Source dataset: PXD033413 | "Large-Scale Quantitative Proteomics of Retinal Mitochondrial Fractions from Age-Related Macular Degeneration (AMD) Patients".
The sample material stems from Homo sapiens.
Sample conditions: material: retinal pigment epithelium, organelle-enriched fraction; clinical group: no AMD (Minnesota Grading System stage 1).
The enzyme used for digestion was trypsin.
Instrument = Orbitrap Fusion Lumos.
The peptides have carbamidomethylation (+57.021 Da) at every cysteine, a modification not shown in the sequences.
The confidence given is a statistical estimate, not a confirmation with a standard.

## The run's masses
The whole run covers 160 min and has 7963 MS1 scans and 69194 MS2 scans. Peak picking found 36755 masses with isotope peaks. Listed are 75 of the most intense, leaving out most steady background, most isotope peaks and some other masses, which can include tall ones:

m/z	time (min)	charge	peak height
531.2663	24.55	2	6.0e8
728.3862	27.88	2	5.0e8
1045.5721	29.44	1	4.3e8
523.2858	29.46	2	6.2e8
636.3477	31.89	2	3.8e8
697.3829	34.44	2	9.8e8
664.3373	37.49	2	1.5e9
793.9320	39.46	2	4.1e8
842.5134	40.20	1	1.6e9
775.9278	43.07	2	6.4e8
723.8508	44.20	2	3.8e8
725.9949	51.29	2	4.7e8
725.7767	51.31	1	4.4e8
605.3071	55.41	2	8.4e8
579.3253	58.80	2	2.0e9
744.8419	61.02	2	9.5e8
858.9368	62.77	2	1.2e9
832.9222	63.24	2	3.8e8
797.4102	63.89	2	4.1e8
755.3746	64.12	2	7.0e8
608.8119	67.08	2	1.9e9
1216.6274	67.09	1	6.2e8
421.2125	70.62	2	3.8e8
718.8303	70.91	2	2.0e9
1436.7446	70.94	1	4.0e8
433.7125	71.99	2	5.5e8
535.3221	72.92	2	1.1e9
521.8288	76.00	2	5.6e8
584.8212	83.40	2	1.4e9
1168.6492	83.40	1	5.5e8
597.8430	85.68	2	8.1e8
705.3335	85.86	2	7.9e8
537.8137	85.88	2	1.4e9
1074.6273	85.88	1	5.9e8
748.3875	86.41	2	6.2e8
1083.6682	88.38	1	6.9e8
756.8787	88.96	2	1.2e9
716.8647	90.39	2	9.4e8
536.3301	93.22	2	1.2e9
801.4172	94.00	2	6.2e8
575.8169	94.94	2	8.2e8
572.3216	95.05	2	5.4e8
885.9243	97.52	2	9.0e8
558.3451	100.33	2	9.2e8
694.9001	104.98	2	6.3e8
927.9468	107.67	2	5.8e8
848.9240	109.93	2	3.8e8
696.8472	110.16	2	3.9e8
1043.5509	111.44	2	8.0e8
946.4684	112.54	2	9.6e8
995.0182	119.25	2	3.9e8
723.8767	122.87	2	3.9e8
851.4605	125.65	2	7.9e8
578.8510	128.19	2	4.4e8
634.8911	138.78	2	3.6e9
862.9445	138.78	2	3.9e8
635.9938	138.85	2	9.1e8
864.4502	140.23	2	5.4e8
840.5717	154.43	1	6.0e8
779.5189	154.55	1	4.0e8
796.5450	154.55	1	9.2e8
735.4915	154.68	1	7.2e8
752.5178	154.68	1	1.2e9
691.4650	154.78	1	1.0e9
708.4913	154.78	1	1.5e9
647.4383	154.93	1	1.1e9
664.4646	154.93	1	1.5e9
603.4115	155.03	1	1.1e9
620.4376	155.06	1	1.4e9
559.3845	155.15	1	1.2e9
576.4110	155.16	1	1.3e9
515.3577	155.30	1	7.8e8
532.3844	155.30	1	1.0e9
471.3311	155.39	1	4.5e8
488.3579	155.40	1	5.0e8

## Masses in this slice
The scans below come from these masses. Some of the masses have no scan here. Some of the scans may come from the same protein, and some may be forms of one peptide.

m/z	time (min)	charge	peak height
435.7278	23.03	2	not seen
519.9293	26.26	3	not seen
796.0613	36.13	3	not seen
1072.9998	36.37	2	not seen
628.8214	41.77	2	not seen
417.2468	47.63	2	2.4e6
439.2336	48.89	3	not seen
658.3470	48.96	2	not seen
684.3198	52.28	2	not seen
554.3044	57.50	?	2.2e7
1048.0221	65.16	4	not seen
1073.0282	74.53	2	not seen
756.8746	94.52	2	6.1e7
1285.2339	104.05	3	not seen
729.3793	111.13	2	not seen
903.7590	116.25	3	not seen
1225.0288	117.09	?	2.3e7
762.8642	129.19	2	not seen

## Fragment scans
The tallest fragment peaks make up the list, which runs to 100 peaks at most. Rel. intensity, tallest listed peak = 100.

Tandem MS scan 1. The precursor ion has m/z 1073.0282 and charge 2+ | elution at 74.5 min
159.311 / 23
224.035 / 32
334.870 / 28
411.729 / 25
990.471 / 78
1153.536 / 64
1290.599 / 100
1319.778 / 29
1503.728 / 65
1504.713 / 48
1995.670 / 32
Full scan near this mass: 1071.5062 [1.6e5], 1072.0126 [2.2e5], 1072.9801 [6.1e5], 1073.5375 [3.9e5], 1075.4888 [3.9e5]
Peak identities: 990.471 [y9] | 1153.536 [y10 +Y] | 1290.599 [y11 +H] | 1503.728 [y13 +NV]
ID: DALTQINVHYGGVQNLCSR
Reliability: low
Protein: Plasma membrane calcium-transporting ATPase 4 (ATP2B4, P23634), if the peptide is right

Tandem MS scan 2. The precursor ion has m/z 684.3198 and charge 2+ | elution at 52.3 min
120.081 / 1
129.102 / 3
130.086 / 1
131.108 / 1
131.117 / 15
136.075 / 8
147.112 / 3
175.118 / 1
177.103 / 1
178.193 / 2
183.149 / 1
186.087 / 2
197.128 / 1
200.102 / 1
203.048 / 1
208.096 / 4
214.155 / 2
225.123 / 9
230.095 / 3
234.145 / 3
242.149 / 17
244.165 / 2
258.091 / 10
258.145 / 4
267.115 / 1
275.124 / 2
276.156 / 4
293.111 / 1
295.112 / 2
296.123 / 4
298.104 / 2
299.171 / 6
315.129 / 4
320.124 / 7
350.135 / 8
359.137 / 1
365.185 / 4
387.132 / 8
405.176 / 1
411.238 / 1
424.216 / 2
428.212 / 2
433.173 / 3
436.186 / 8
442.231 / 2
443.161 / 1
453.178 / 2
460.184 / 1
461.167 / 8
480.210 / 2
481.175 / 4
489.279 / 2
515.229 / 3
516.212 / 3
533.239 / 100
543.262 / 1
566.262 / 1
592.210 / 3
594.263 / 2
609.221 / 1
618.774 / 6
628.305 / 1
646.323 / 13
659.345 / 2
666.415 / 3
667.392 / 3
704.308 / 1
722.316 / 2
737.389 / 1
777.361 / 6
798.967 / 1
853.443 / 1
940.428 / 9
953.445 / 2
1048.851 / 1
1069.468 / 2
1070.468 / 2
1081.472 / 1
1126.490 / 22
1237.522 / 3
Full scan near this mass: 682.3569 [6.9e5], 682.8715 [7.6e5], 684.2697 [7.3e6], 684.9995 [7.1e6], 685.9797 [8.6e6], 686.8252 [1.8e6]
Peak identities: 175.118 [y1 +R] | 940.428 [y7] | 1126.490 [y8 +W] | 242.149 [b2 +QL] | 225.123 [b2-17] | 214.155 [a2] | 120.081 [immonium F]
ID: QLWVAFQCCR
Reliability: medium
Alternatives: LQWVAFQCCR, very low
Protein: Lymphocyte transmembrane adapter 1 (LAX1, Q8IWV1), if the peptide is right

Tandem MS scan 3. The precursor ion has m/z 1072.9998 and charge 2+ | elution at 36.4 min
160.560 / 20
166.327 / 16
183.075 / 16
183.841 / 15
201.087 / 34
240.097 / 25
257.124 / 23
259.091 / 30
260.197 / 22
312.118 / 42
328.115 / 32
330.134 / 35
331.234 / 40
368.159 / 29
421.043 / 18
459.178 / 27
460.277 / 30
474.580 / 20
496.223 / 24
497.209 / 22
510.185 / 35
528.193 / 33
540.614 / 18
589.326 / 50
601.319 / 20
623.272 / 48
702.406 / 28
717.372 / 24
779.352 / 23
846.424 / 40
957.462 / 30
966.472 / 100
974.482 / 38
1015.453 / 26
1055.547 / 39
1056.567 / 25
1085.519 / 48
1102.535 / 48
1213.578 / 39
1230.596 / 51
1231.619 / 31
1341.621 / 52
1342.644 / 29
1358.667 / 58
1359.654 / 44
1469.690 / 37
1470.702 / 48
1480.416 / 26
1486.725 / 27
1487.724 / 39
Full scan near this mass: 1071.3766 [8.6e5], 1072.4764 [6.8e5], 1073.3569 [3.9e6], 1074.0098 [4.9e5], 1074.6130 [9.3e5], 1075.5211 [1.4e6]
Peak identities: 260.197 [y2 +LK] | 331.234 [y3 +A] | 460.277 [y4 +E] | 589.326 [y5 +E] | 717.372 [y6 +Q] | 846.424 [y7 +E] | 974.482 [y8 +Q] | 1102.535 [y9 +Q] | 1230.596 [y10 +Q] | 1358.667 [y11 +Q] | 1486.725 [y12 +Q] | 201.087 [b2 +EA] | 330.134 [b3 +E] | 459.178 [b4 +E] | 957.462 [y8-17] | 1085.519 [y9-17] | 1213.578 [y10-17] | 1341.621 [y11-17] | 1469.690 [y12-17] | 183.075 [b2-18] | 312.118 [b3-18] | 528.193 [b5-18] | 257.124 [internal-QQ] | 259.091 [internal-EE] | 1470.702 [y12-17 13C] | 1487.724 [y12 13C]
ID: EAEESLQQQQQEQEEALK
Reliability: high
Protein: GRIP1-associated protein 1 (GRIPAP1, Q4V328)

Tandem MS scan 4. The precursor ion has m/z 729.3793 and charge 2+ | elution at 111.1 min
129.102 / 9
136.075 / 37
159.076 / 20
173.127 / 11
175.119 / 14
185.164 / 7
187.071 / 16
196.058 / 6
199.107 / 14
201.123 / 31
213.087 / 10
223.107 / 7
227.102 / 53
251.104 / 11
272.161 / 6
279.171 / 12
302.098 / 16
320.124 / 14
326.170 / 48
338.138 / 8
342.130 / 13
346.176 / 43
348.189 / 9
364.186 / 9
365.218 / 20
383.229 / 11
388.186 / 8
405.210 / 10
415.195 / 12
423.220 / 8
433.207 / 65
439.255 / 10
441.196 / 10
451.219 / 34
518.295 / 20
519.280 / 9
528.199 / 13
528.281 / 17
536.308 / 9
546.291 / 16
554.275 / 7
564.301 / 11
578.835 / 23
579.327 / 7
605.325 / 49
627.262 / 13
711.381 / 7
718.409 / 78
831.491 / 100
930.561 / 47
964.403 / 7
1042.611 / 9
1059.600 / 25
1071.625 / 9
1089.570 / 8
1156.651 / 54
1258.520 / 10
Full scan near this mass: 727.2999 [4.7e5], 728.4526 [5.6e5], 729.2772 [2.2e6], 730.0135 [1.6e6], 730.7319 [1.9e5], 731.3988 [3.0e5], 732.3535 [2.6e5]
Peak identities: 175.119 [y1 +R] | 518.295 [y4 +ETI] | 605.325 [y5 +S] | 718.409 [y6 +L] | 831.491 [y7 +L] | 930.561 [y8 +V] | 1059.600 [y9 +E] | 1156.651 [y10 +P] | 578.835 [y10^2] | 187.071 [b2 +DA] | 302.098 [b3 +D] | 528.199 [b5 +PE] | 627.262 [b6 +V] | 159.076 [a2] | 173.127 [internal-LS-28] | 199.107 [internal-PE-28] | 201.123 [internal-LS] | 213.087 [internal-DP] | 227.102 [internal-PE] | 326.170 [internal-PEV] | 342.130 [internal-DPE] | 439.255 [internal-PEVL] | 441.196 [internal-DPEV]
ID: DADPEVLLSETIR
Reliability: high
Protein: Protein O-mannosyl-transferase TMEM260 (TMEM260, Q9NX78)

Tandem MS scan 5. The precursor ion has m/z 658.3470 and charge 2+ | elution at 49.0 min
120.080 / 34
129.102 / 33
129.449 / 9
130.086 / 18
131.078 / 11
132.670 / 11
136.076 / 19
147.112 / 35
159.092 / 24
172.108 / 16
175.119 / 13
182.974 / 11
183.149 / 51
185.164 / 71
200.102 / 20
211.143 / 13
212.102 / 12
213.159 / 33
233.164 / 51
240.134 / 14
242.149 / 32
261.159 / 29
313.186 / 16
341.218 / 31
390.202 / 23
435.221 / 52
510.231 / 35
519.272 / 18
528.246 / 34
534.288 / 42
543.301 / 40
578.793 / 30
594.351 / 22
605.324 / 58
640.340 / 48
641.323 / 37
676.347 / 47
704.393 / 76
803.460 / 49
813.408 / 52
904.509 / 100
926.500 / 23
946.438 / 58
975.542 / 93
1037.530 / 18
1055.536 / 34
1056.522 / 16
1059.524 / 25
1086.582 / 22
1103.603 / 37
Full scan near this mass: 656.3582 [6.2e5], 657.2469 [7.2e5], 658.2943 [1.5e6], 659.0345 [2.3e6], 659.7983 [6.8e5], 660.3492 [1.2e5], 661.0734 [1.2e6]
Peak identities: 147.112 [y1 +K] | 676.347 [y6] | 813.408 [y7 +H] | 926.500 [y8 +I] | 1055.536 [y9 +E] | 261.159 [b2 +FL] | 390.202 [b3 +E] | 640.340 [b5 +IH] | 129.102 [y1-18] | 130.086 [y1-17] | 1037.530 [y9-18] | 519.272 [y9-18^2] | 233.164 [a2] | 120.080 [immonium F]
ID: FLEIHGETIEK
Reliability: high
Protein: Ganglioside-induced differentiation-associated protein 2 (GDAP2, Q9NXN4)
Apparently also in the isolation window: VLQATVVAVGSGSK, charge 2, m/z 658.38; its peaks: 213.159 [b2] | 341.218 [b3] | 435.221 [y5] | 534.288 [y6] | 605.324 [y7] | 704.393 [y8] | 803.460 [y9] | 904.509 [y10] | 975.542 [y11] | 1103.603 [y12]

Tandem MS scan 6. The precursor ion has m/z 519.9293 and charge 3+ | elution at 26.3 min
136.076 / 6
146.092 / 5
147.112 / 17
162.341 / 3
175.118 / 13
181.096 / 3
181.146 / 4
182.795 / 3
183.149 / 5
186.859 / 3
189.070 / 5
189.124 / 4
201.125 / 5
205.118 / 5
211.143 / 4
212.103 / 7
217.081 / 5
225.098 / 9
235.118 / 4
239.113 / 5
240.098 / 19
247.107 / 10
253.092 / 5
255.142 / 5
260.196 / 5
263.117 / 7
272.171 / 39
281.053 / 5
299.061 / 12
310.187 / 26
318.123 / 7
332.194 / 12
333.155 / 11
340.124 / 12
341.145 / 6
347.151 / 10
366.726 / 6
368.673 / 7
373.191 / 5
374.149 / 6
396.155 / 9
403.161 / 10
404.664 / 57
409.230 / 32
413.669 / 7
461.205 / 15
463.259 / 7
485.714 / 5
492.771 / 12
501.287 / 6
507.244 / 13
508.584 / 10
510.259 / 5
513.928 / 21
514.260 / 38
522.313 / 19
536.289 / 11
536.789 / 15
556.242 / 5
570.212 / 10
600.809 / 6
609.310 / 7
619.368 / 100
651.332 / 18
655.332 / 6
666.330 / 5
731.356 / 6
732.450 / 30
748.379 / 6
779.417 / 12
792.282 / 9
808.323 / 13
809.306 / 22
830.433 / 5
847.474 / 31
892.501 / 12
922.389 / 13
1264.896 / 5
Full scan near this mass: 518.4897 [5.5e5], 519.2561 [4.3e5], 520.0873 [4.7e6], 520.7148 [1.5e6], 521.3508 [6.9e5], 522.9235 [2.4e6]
Peak identities: 175.118 [y1 +R] | 272.171 [y2 +P] | 409.230 [y3 +H] | 205.118 [y3^2] | 522.313 [y4 +L] | 619.368 [y5 +P] | 310.187 [y5^2] | 732.450 [y6 +L] | 366.726 [y6^2] | 847.474 [y7 +D] | 492.771 [y8^2 +H] | 536.289 [y9^2 +S] | 600.809 [y10^2 +E] | 651.332 [y11^2 +T] | 413.669 [b7^2] | 255.142 [y2-17] | 239.113 [b2-18] | 240.098 [b2-17] | 341.145 [b3-17] | 347.151 [b6-18^2] | 808.323 [b7-18] | 809.306 [b7-17] | 404.664 [b7-18^2] | 922.389 [b8-17] | 461.205 [b8-18^2] | 513.928 [precursor-18^3] | 183.149 [internal-LP-28] | 211.143 [internal-LP] | 217.081 [internal-ES] | 225.098 [internal-SH] | 235.118 [internal-HP] | 253.092 [internal-HD] | 340.124 [internal-SHD] | 514.260 [precursor-18^3 13C]
ID: QQTESHDLPLHPR
Reliability: high
Protein: Retinal-specific phospholipid-transporting ATPase ABCA4 (ABCA4, P78363)

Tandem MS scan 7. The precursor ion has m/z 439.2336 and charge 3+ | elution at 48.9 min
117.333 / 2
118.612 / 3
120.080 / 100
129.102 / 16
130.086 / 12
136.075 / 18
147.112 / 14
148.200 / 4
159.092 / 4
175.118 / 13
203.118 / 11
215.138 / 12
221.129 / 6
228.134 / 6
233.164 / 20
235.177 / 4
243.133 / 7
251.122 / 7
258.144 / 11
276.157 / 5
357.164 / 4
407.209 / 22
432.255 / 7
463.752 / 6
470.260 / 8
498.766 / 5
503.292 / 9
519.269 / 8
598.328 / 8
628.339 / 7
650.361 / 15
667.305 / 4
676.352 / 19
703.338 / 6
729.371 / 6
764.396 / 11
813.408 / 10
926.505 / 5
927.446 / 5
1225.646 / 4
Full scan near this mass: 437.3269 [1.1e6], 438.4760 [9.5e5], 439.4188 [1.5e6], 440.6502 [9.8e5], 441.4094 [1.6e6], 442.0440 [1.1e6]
Same neutral mass as scan 5, in a different charge state and at about the same time. Shared peaks include scan 5's y1, y6, y7 and y8.
Peak identities: 147.112 [y1 +K] | 276.157 [y2 +E] | 676.352 [y6] | 813.408 [y7 +H] | 407.209 [y7^2] | 926.505 [y8 +I] | 463.752 [y8^2] | 503.292 [b4] | 927.446 [b8] | 129.102 [y1-18] | 130.086 [y1-17] | 258.144 [y2-18] | 519.269 [y9-18^2] | 233.164 [a2] | 215.138 [internal-TI] | 243.133 [internal-LE] | 120.080 [immonium F]
ID: FLEIHGETIEK
Reliability: high
Protein: Ganglioside-induced differentiation-associated protein 2 (GDAP2, Q9NXN4)

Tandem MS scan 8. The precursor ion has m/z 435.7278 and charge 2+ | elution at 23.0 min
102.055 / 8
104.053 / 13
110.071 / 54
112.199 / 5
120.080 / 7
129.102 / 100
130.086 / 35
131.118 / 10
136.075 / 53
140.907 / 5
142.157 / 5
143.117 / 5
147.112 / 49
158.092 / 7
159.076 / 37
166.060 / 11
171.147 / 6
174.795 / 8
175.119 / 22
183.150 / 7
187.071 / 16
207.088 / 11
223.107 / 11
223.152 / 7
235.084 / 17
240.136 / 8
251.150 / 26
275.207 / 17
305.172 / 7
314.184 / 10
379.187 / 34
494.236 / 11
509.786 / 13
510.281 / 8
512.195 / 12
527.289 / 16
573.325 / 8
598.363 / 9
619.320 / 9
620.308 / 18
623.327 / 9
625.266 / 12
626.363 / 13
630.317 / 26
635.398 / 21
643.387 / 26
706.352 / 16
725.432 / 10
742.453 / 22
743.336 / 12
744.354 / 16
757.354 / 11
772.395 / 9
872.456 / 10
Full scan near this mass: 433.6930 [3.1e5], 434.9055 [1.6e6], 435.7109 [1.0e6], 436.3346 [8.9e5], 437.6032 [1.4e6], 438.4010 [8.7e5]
Peak identities: 147.112 [y1 +K] | 620.308 [y5] | 379.187 [y6^2 +H] | 251.150 [b2 +LH] | 494.236 [b4 +DQ] | 129.102 [y1-18] | 130.086 [y1-17] | 223.152 [a2] | 512.195 [internal-HDQM] | 104.053 [immonium M] | 110.071 [immonium H]
ID: LHDQMVK
Reliability: high
Protein: Ubiquitin conjugation factor E4 A (UBE4A, Q14139)

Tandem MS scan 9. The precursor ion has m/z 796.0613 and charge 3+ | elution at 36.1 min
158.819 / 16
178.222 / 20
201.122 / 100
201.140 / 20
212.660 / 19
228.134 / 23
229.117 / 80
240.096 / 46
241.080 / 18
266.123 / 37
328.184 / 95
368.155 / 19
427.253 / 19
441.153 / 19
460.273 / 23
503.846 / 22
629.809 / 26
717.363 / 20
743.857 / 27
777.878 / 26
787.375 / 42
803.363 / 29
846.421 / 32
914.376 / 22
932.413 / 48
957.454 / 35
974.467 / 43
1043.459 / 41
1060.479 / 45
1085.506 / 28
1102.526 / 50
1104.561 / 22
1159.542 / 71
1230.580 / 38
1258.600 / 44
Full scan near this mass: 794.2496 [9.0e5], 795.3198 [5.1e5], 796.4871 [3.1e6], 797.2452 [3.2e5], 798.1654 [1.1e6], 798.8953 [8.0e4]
Compared with scan 3, the neutral mass is about 241.18 Da heavier. The peaks in common include that scan's y4, y6, y7, y8, y9 and y10.
Peak identities: 460.273 [y4] | 717.363 [y6 +QE] | 846.421 [y7 +E] | 974.467 [y8 +Q] | 1102.526 [y9 +Q] | 1230.580 [y10 +Q] | 743.857 [y12^2 +QQ] | 787.375 [b7] | 957.454 [y8-17] | 1085.506 [y9-17]
ID: LKEAEESLQQQQQEQEEALK
Reliability: fairly high
Protein: GRIP1-associated protein 1 (GRIPAP1, Q4V328)

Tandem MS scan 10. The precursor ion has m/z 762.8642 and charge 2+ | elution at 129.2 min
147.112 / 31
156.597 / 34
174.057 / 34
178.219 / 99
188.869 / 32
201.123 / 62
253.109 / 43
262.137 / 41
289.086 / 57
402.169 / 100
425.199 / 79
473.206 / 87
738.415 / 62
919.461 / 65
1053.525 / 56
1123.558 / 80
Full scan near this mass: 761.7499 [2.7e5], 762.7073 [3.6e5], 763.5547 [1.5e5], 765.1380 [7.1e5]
Peak identities: 147.112 [y1 +K] | 262.137 [y2 +D] | 425.199 [y3 +Y] | 738.415 [y6 +ISI] | 1123.558 [y10] | 174.057 [b1 +(ac)-M] | 289.086 [b2 +D] | 402.169 [b3 +L] | 473.206 [b4 +A] | 201.123 [internal-IS]
ID: (ac)-MDLAANEISIYDK
Reliability: high
Protein: Bombesin receptor-activated protein C6orf89 (C6orf89, Q6UWU4)

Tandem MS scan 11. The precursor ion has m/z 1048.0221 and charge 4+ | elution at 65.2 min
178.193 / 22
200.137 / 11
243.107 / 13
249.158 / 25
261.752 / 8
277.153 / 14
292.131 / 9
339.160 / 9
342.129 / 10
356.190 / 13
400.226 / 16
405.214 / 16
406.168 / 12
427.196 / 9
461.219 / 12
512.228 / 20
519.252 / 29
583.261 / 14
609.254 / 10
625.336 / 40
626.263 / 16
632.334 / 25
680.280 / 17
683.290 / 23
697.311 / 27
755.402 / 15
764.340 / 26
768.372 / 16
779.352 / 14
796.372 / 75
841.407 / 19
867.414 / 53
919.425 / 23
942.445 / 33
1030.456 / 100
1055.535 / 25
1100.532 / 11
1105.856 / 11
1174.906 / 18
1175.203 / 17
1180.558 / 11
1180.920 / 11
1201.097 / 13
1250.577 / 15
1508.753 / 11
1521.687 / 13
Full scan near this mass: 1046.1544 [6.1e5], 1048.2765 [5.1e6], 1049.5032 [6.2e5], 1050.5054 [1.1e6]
Peak identities: -
ID: no confident match

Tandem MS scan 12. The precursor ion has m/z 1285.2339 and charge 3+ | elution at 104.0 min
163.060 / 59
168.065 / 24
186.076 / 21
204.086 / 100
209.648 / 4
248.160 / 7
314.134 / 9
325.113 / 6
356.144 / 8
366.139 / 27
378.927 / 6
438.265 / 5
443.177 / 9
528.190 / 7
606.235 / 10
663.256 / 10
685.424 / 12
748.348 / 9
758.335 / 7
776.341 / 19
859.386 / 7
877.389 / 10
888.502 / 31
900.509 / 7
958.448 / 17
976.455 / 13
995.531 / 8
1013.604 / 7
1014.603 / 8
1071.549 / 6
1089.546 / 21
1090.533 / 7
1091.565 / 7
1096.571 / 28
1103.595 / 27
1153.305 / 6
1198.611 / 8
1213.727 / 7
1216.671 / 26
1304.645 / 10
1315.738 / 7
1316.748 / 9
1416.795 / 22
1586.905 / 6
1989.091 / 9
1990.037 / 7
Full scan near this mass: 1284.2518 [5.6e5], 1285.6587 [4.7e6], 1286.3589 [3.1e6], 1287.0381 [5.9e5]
Peak identities: 248.160 [y2 +TK] | 685.424 [y6] | 900.509 [y8 +SQ] | 1013.604 [y9 +I] | 1213.727 [y11 +TV] | 314.134 [b3 +SPE] | 443.177 [b4 +E] | 606.235 [b5 +Y] | 663.256 [b6 +G] | 776.341 [b7 +I] | 877.389 [b8 +T] | 976.455 [b9 +V] | 1089.546 [b10 +I] | 1304.645 [b12 +SQ] | 758.335 [b7-18] | 859.386 [b8-18] | 958.448 [b9-18] | 1071.549 [b10-18] | 748.348 [a7] | 168.065 [HexNAc-2H2O oxonium] | 186.076 [HexNAc-H2O oxonium] | 204.086 [HexNAc oxonium] | 366.139 [HexHexNAc oxonium] | 528.190 [Hex2HexNAc oxonium] | 1096.571 [Y1^2] | 1989.091 [Y0] | 356.144 [internal-PEE] | 1014.603 [y9 13C]
ID: SPEEYGITVISQPLN(HexNAc2Hex9)LTK
Reliability: fairly high
Protein: Retinal-specific phospholipid-transporting ATPase ABCA4 (ABCA4, P78363)

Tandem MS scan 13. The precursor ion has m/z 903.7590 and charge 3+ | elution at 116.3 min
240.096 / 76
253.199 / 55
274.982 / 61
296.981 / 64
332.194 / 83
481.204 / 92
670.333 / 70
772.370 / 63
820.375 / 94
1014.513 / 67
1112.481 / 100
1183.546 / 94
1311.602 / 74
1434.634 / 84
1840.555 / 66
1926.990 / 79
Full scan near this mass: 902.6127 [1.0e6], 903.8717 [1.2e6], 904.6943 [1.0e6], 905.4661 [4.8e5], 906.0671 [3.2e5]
Peak identities: 332.194 [y3 +GQK] | 820.375 [y7] | 1112.481 [y9 +EY] | 1183.546 [y10 +A] | 1311.602 [y11 +Q] | 772.370 [b8] | 1014.513 [b10 +EL] | 240.096 [b2-18]
ID: EQTTGLAAELQQQQAEYEDLMGQK
Reliability: fairly high
Protein: GRIP1-associated protein 1 (GRIPAP1, Q4V328)

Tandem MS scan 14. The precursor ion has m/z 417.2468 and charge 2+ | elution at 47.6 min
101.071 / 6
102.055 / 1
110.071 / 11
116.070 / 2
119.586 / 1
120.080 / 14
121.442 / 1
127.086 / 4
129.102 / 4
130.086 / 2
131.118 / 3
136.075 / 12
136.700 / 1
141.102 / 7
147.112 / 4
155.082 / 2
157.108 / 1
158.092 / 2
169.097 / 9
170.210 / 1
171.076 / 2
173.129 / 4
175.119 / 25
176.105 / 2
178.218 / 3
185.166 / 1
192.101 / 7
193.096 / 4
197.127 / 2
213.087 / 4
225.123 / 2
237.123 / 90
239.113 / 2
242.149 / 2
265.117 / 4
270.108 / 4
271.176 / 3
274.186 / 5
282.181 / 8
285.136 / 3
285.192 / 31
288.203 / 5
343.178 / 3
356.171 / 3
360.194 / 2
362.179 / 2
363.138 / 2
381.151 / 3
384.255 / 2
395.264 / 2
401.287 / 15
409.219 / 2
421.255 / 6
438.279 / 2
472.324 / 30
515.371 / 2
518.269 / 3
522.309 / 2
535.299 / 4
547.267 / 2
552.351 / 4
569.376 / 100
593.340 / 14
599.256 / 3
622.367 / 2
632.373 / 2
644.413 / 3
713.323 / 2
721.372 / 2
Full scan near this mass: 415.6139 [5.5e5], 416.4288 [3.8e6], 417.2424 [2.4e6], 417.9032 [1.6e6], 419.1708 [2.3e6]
Peak identities: 175.119 [y1 +R] | 288.203 [y2 +I] | 401.287 [y3 +L] | 472.324 [y4 +A] | 569.376 [y5 +P] | 285.192 [y5^2] | 265.117 [b2 +TY] | 157.108 [y1-18] | 158.092 [y1-17] | 271.176 [y2-17] | 552.351 [y5-17] | 237.123 [a2] | 141.102 [internal-PA-28] | 169.097 [internal-PA] | 282.181 [internal-PAL] | 395.264 [internal-PALI] | 136.075 [immonium Y]
ID: TYPALIR
Reliability: high
Protein: Retinal-specific phospholipid-transporting ATPase ABCA4 (ABCA4, P78363)

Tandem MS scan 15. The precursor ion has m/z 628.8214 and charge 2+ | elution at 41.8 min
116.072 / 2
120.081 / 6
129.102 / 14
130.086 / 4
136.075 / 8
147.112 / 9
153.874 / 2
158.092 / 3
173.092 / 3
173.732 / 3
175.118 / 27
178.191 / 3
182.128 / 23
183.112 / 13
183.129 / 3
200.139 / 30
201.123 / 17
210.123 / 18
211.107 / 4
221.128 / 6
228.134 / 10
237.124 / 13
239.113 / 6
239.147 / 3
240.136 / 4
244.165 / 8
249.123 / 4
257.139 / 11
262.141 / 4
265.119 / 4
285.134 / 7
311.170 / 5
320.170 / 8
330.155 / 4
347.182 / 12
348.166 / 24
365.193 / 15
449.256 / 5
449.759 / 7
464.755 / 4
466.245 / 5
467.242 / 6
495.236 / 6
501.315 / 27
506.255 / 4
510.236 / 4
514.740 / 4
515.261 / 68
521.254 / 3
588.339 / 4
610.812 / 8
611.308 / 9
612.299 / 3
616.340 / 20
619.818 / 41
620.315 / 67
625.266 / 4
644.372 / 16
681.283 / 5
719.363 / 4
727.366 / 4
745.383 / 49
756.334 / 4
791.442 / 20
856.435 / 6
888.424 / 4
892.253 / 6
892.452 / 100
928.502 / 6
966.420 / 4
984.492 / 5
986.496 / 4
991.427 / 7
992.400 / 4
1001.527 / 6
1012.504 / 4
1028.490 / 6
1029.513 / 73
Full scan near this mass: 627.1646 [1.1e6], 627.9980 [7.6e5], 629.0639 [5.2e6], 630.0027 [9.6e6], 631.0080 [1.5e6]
Peak identities: 175.118 [y1 +R] | 501.315 [y4 +NLV] | 616.340 [y5 +D] | 745.383 [y6 +E] | 892.452 [y7 +F] | 1029.513 [y8 +H] | 515.261 [y8^2] | 228.134 [b2 +QV] | 365.193 [b3 +H] | 756.334 [b6 +FED] | 158.092 [y1-17] | 727.366 [y6-18] | 506.255 [y8-18^2] | 210.123 [b2-18] | 211.107 [b2-17] | 347.182 [b3-18] | 348.166 [b3-17] | 495.236 [b4-17] | 966.420 [b8-17] | 200.139 [a2] | 619.818 [precursor-18^2] | 620.315 [precursor-17^2] | 257.139 [internal-HF-28] | 285.134 [internal-HF] | 120.081 [immonium F]
ID: QVHFEDNLVR
Reliability: high
Protein: Transmembrane protein 72 (TMEM72, A0PK05)

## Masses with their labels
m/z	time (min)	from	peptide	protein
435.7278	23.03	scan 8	LHDQMVK	UBE4A
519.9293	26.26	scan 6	QQTESHDLPLHPR	ABCA4
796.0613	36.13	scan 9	LKEAEESLQQQQQEQEEALK	GRIPAP1
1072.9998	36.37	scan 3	EAEESLQQQQQEQEEALK	GRIPAP1
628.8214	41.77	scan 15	QVHFEDNLVR	TMEM72
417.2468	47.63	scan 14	TYPALIR	ABCA4
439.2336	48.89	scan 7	FLEIHGETIEK	GDAP2
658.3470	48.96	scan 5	FLEIHGETIEK	GDAP2
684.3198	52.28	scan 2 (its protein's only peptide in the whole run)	QLWVAFQCCR (uncertain)	LAX1, if the peptide is right (rests on one peptide)
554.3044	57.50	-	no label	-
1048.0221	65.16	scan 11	no label	-
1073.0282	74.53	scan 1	DALTQINVHYGGVQNLCSR (uncertain)	ATP2B4, if the peptide is right
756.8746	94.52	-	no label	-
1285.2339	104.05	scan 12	SPEEYGITVISQPLN(HexNAc2Hex9)LTK	ABCA4
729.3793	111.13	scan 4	DADPEVLLSETIR	TMEM260
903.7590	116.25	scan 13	EQTTGLAAELQQQQAEYEDLMGQK	GRIPAP1
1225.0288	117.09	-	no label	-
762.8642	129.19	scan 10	(ac)-MDLAANEISIYDK	C6orf89

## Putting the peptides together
- Scans 3, 9 and 13: 3 peptides of GRIP1-associated protein 1 (GRIPAP1, Q4V328). These scans cover residues 361-384 and 529-548 of its 841 residues.
- Scans 6, 12 and 14: 3 peptides of Retinal-specific phospholipid-transporting ATPase ABCA4 (ABCA4, P78363). These scans cover residues 1537-1543, 1648-1665 and 2251-2263 of its 2273 residues.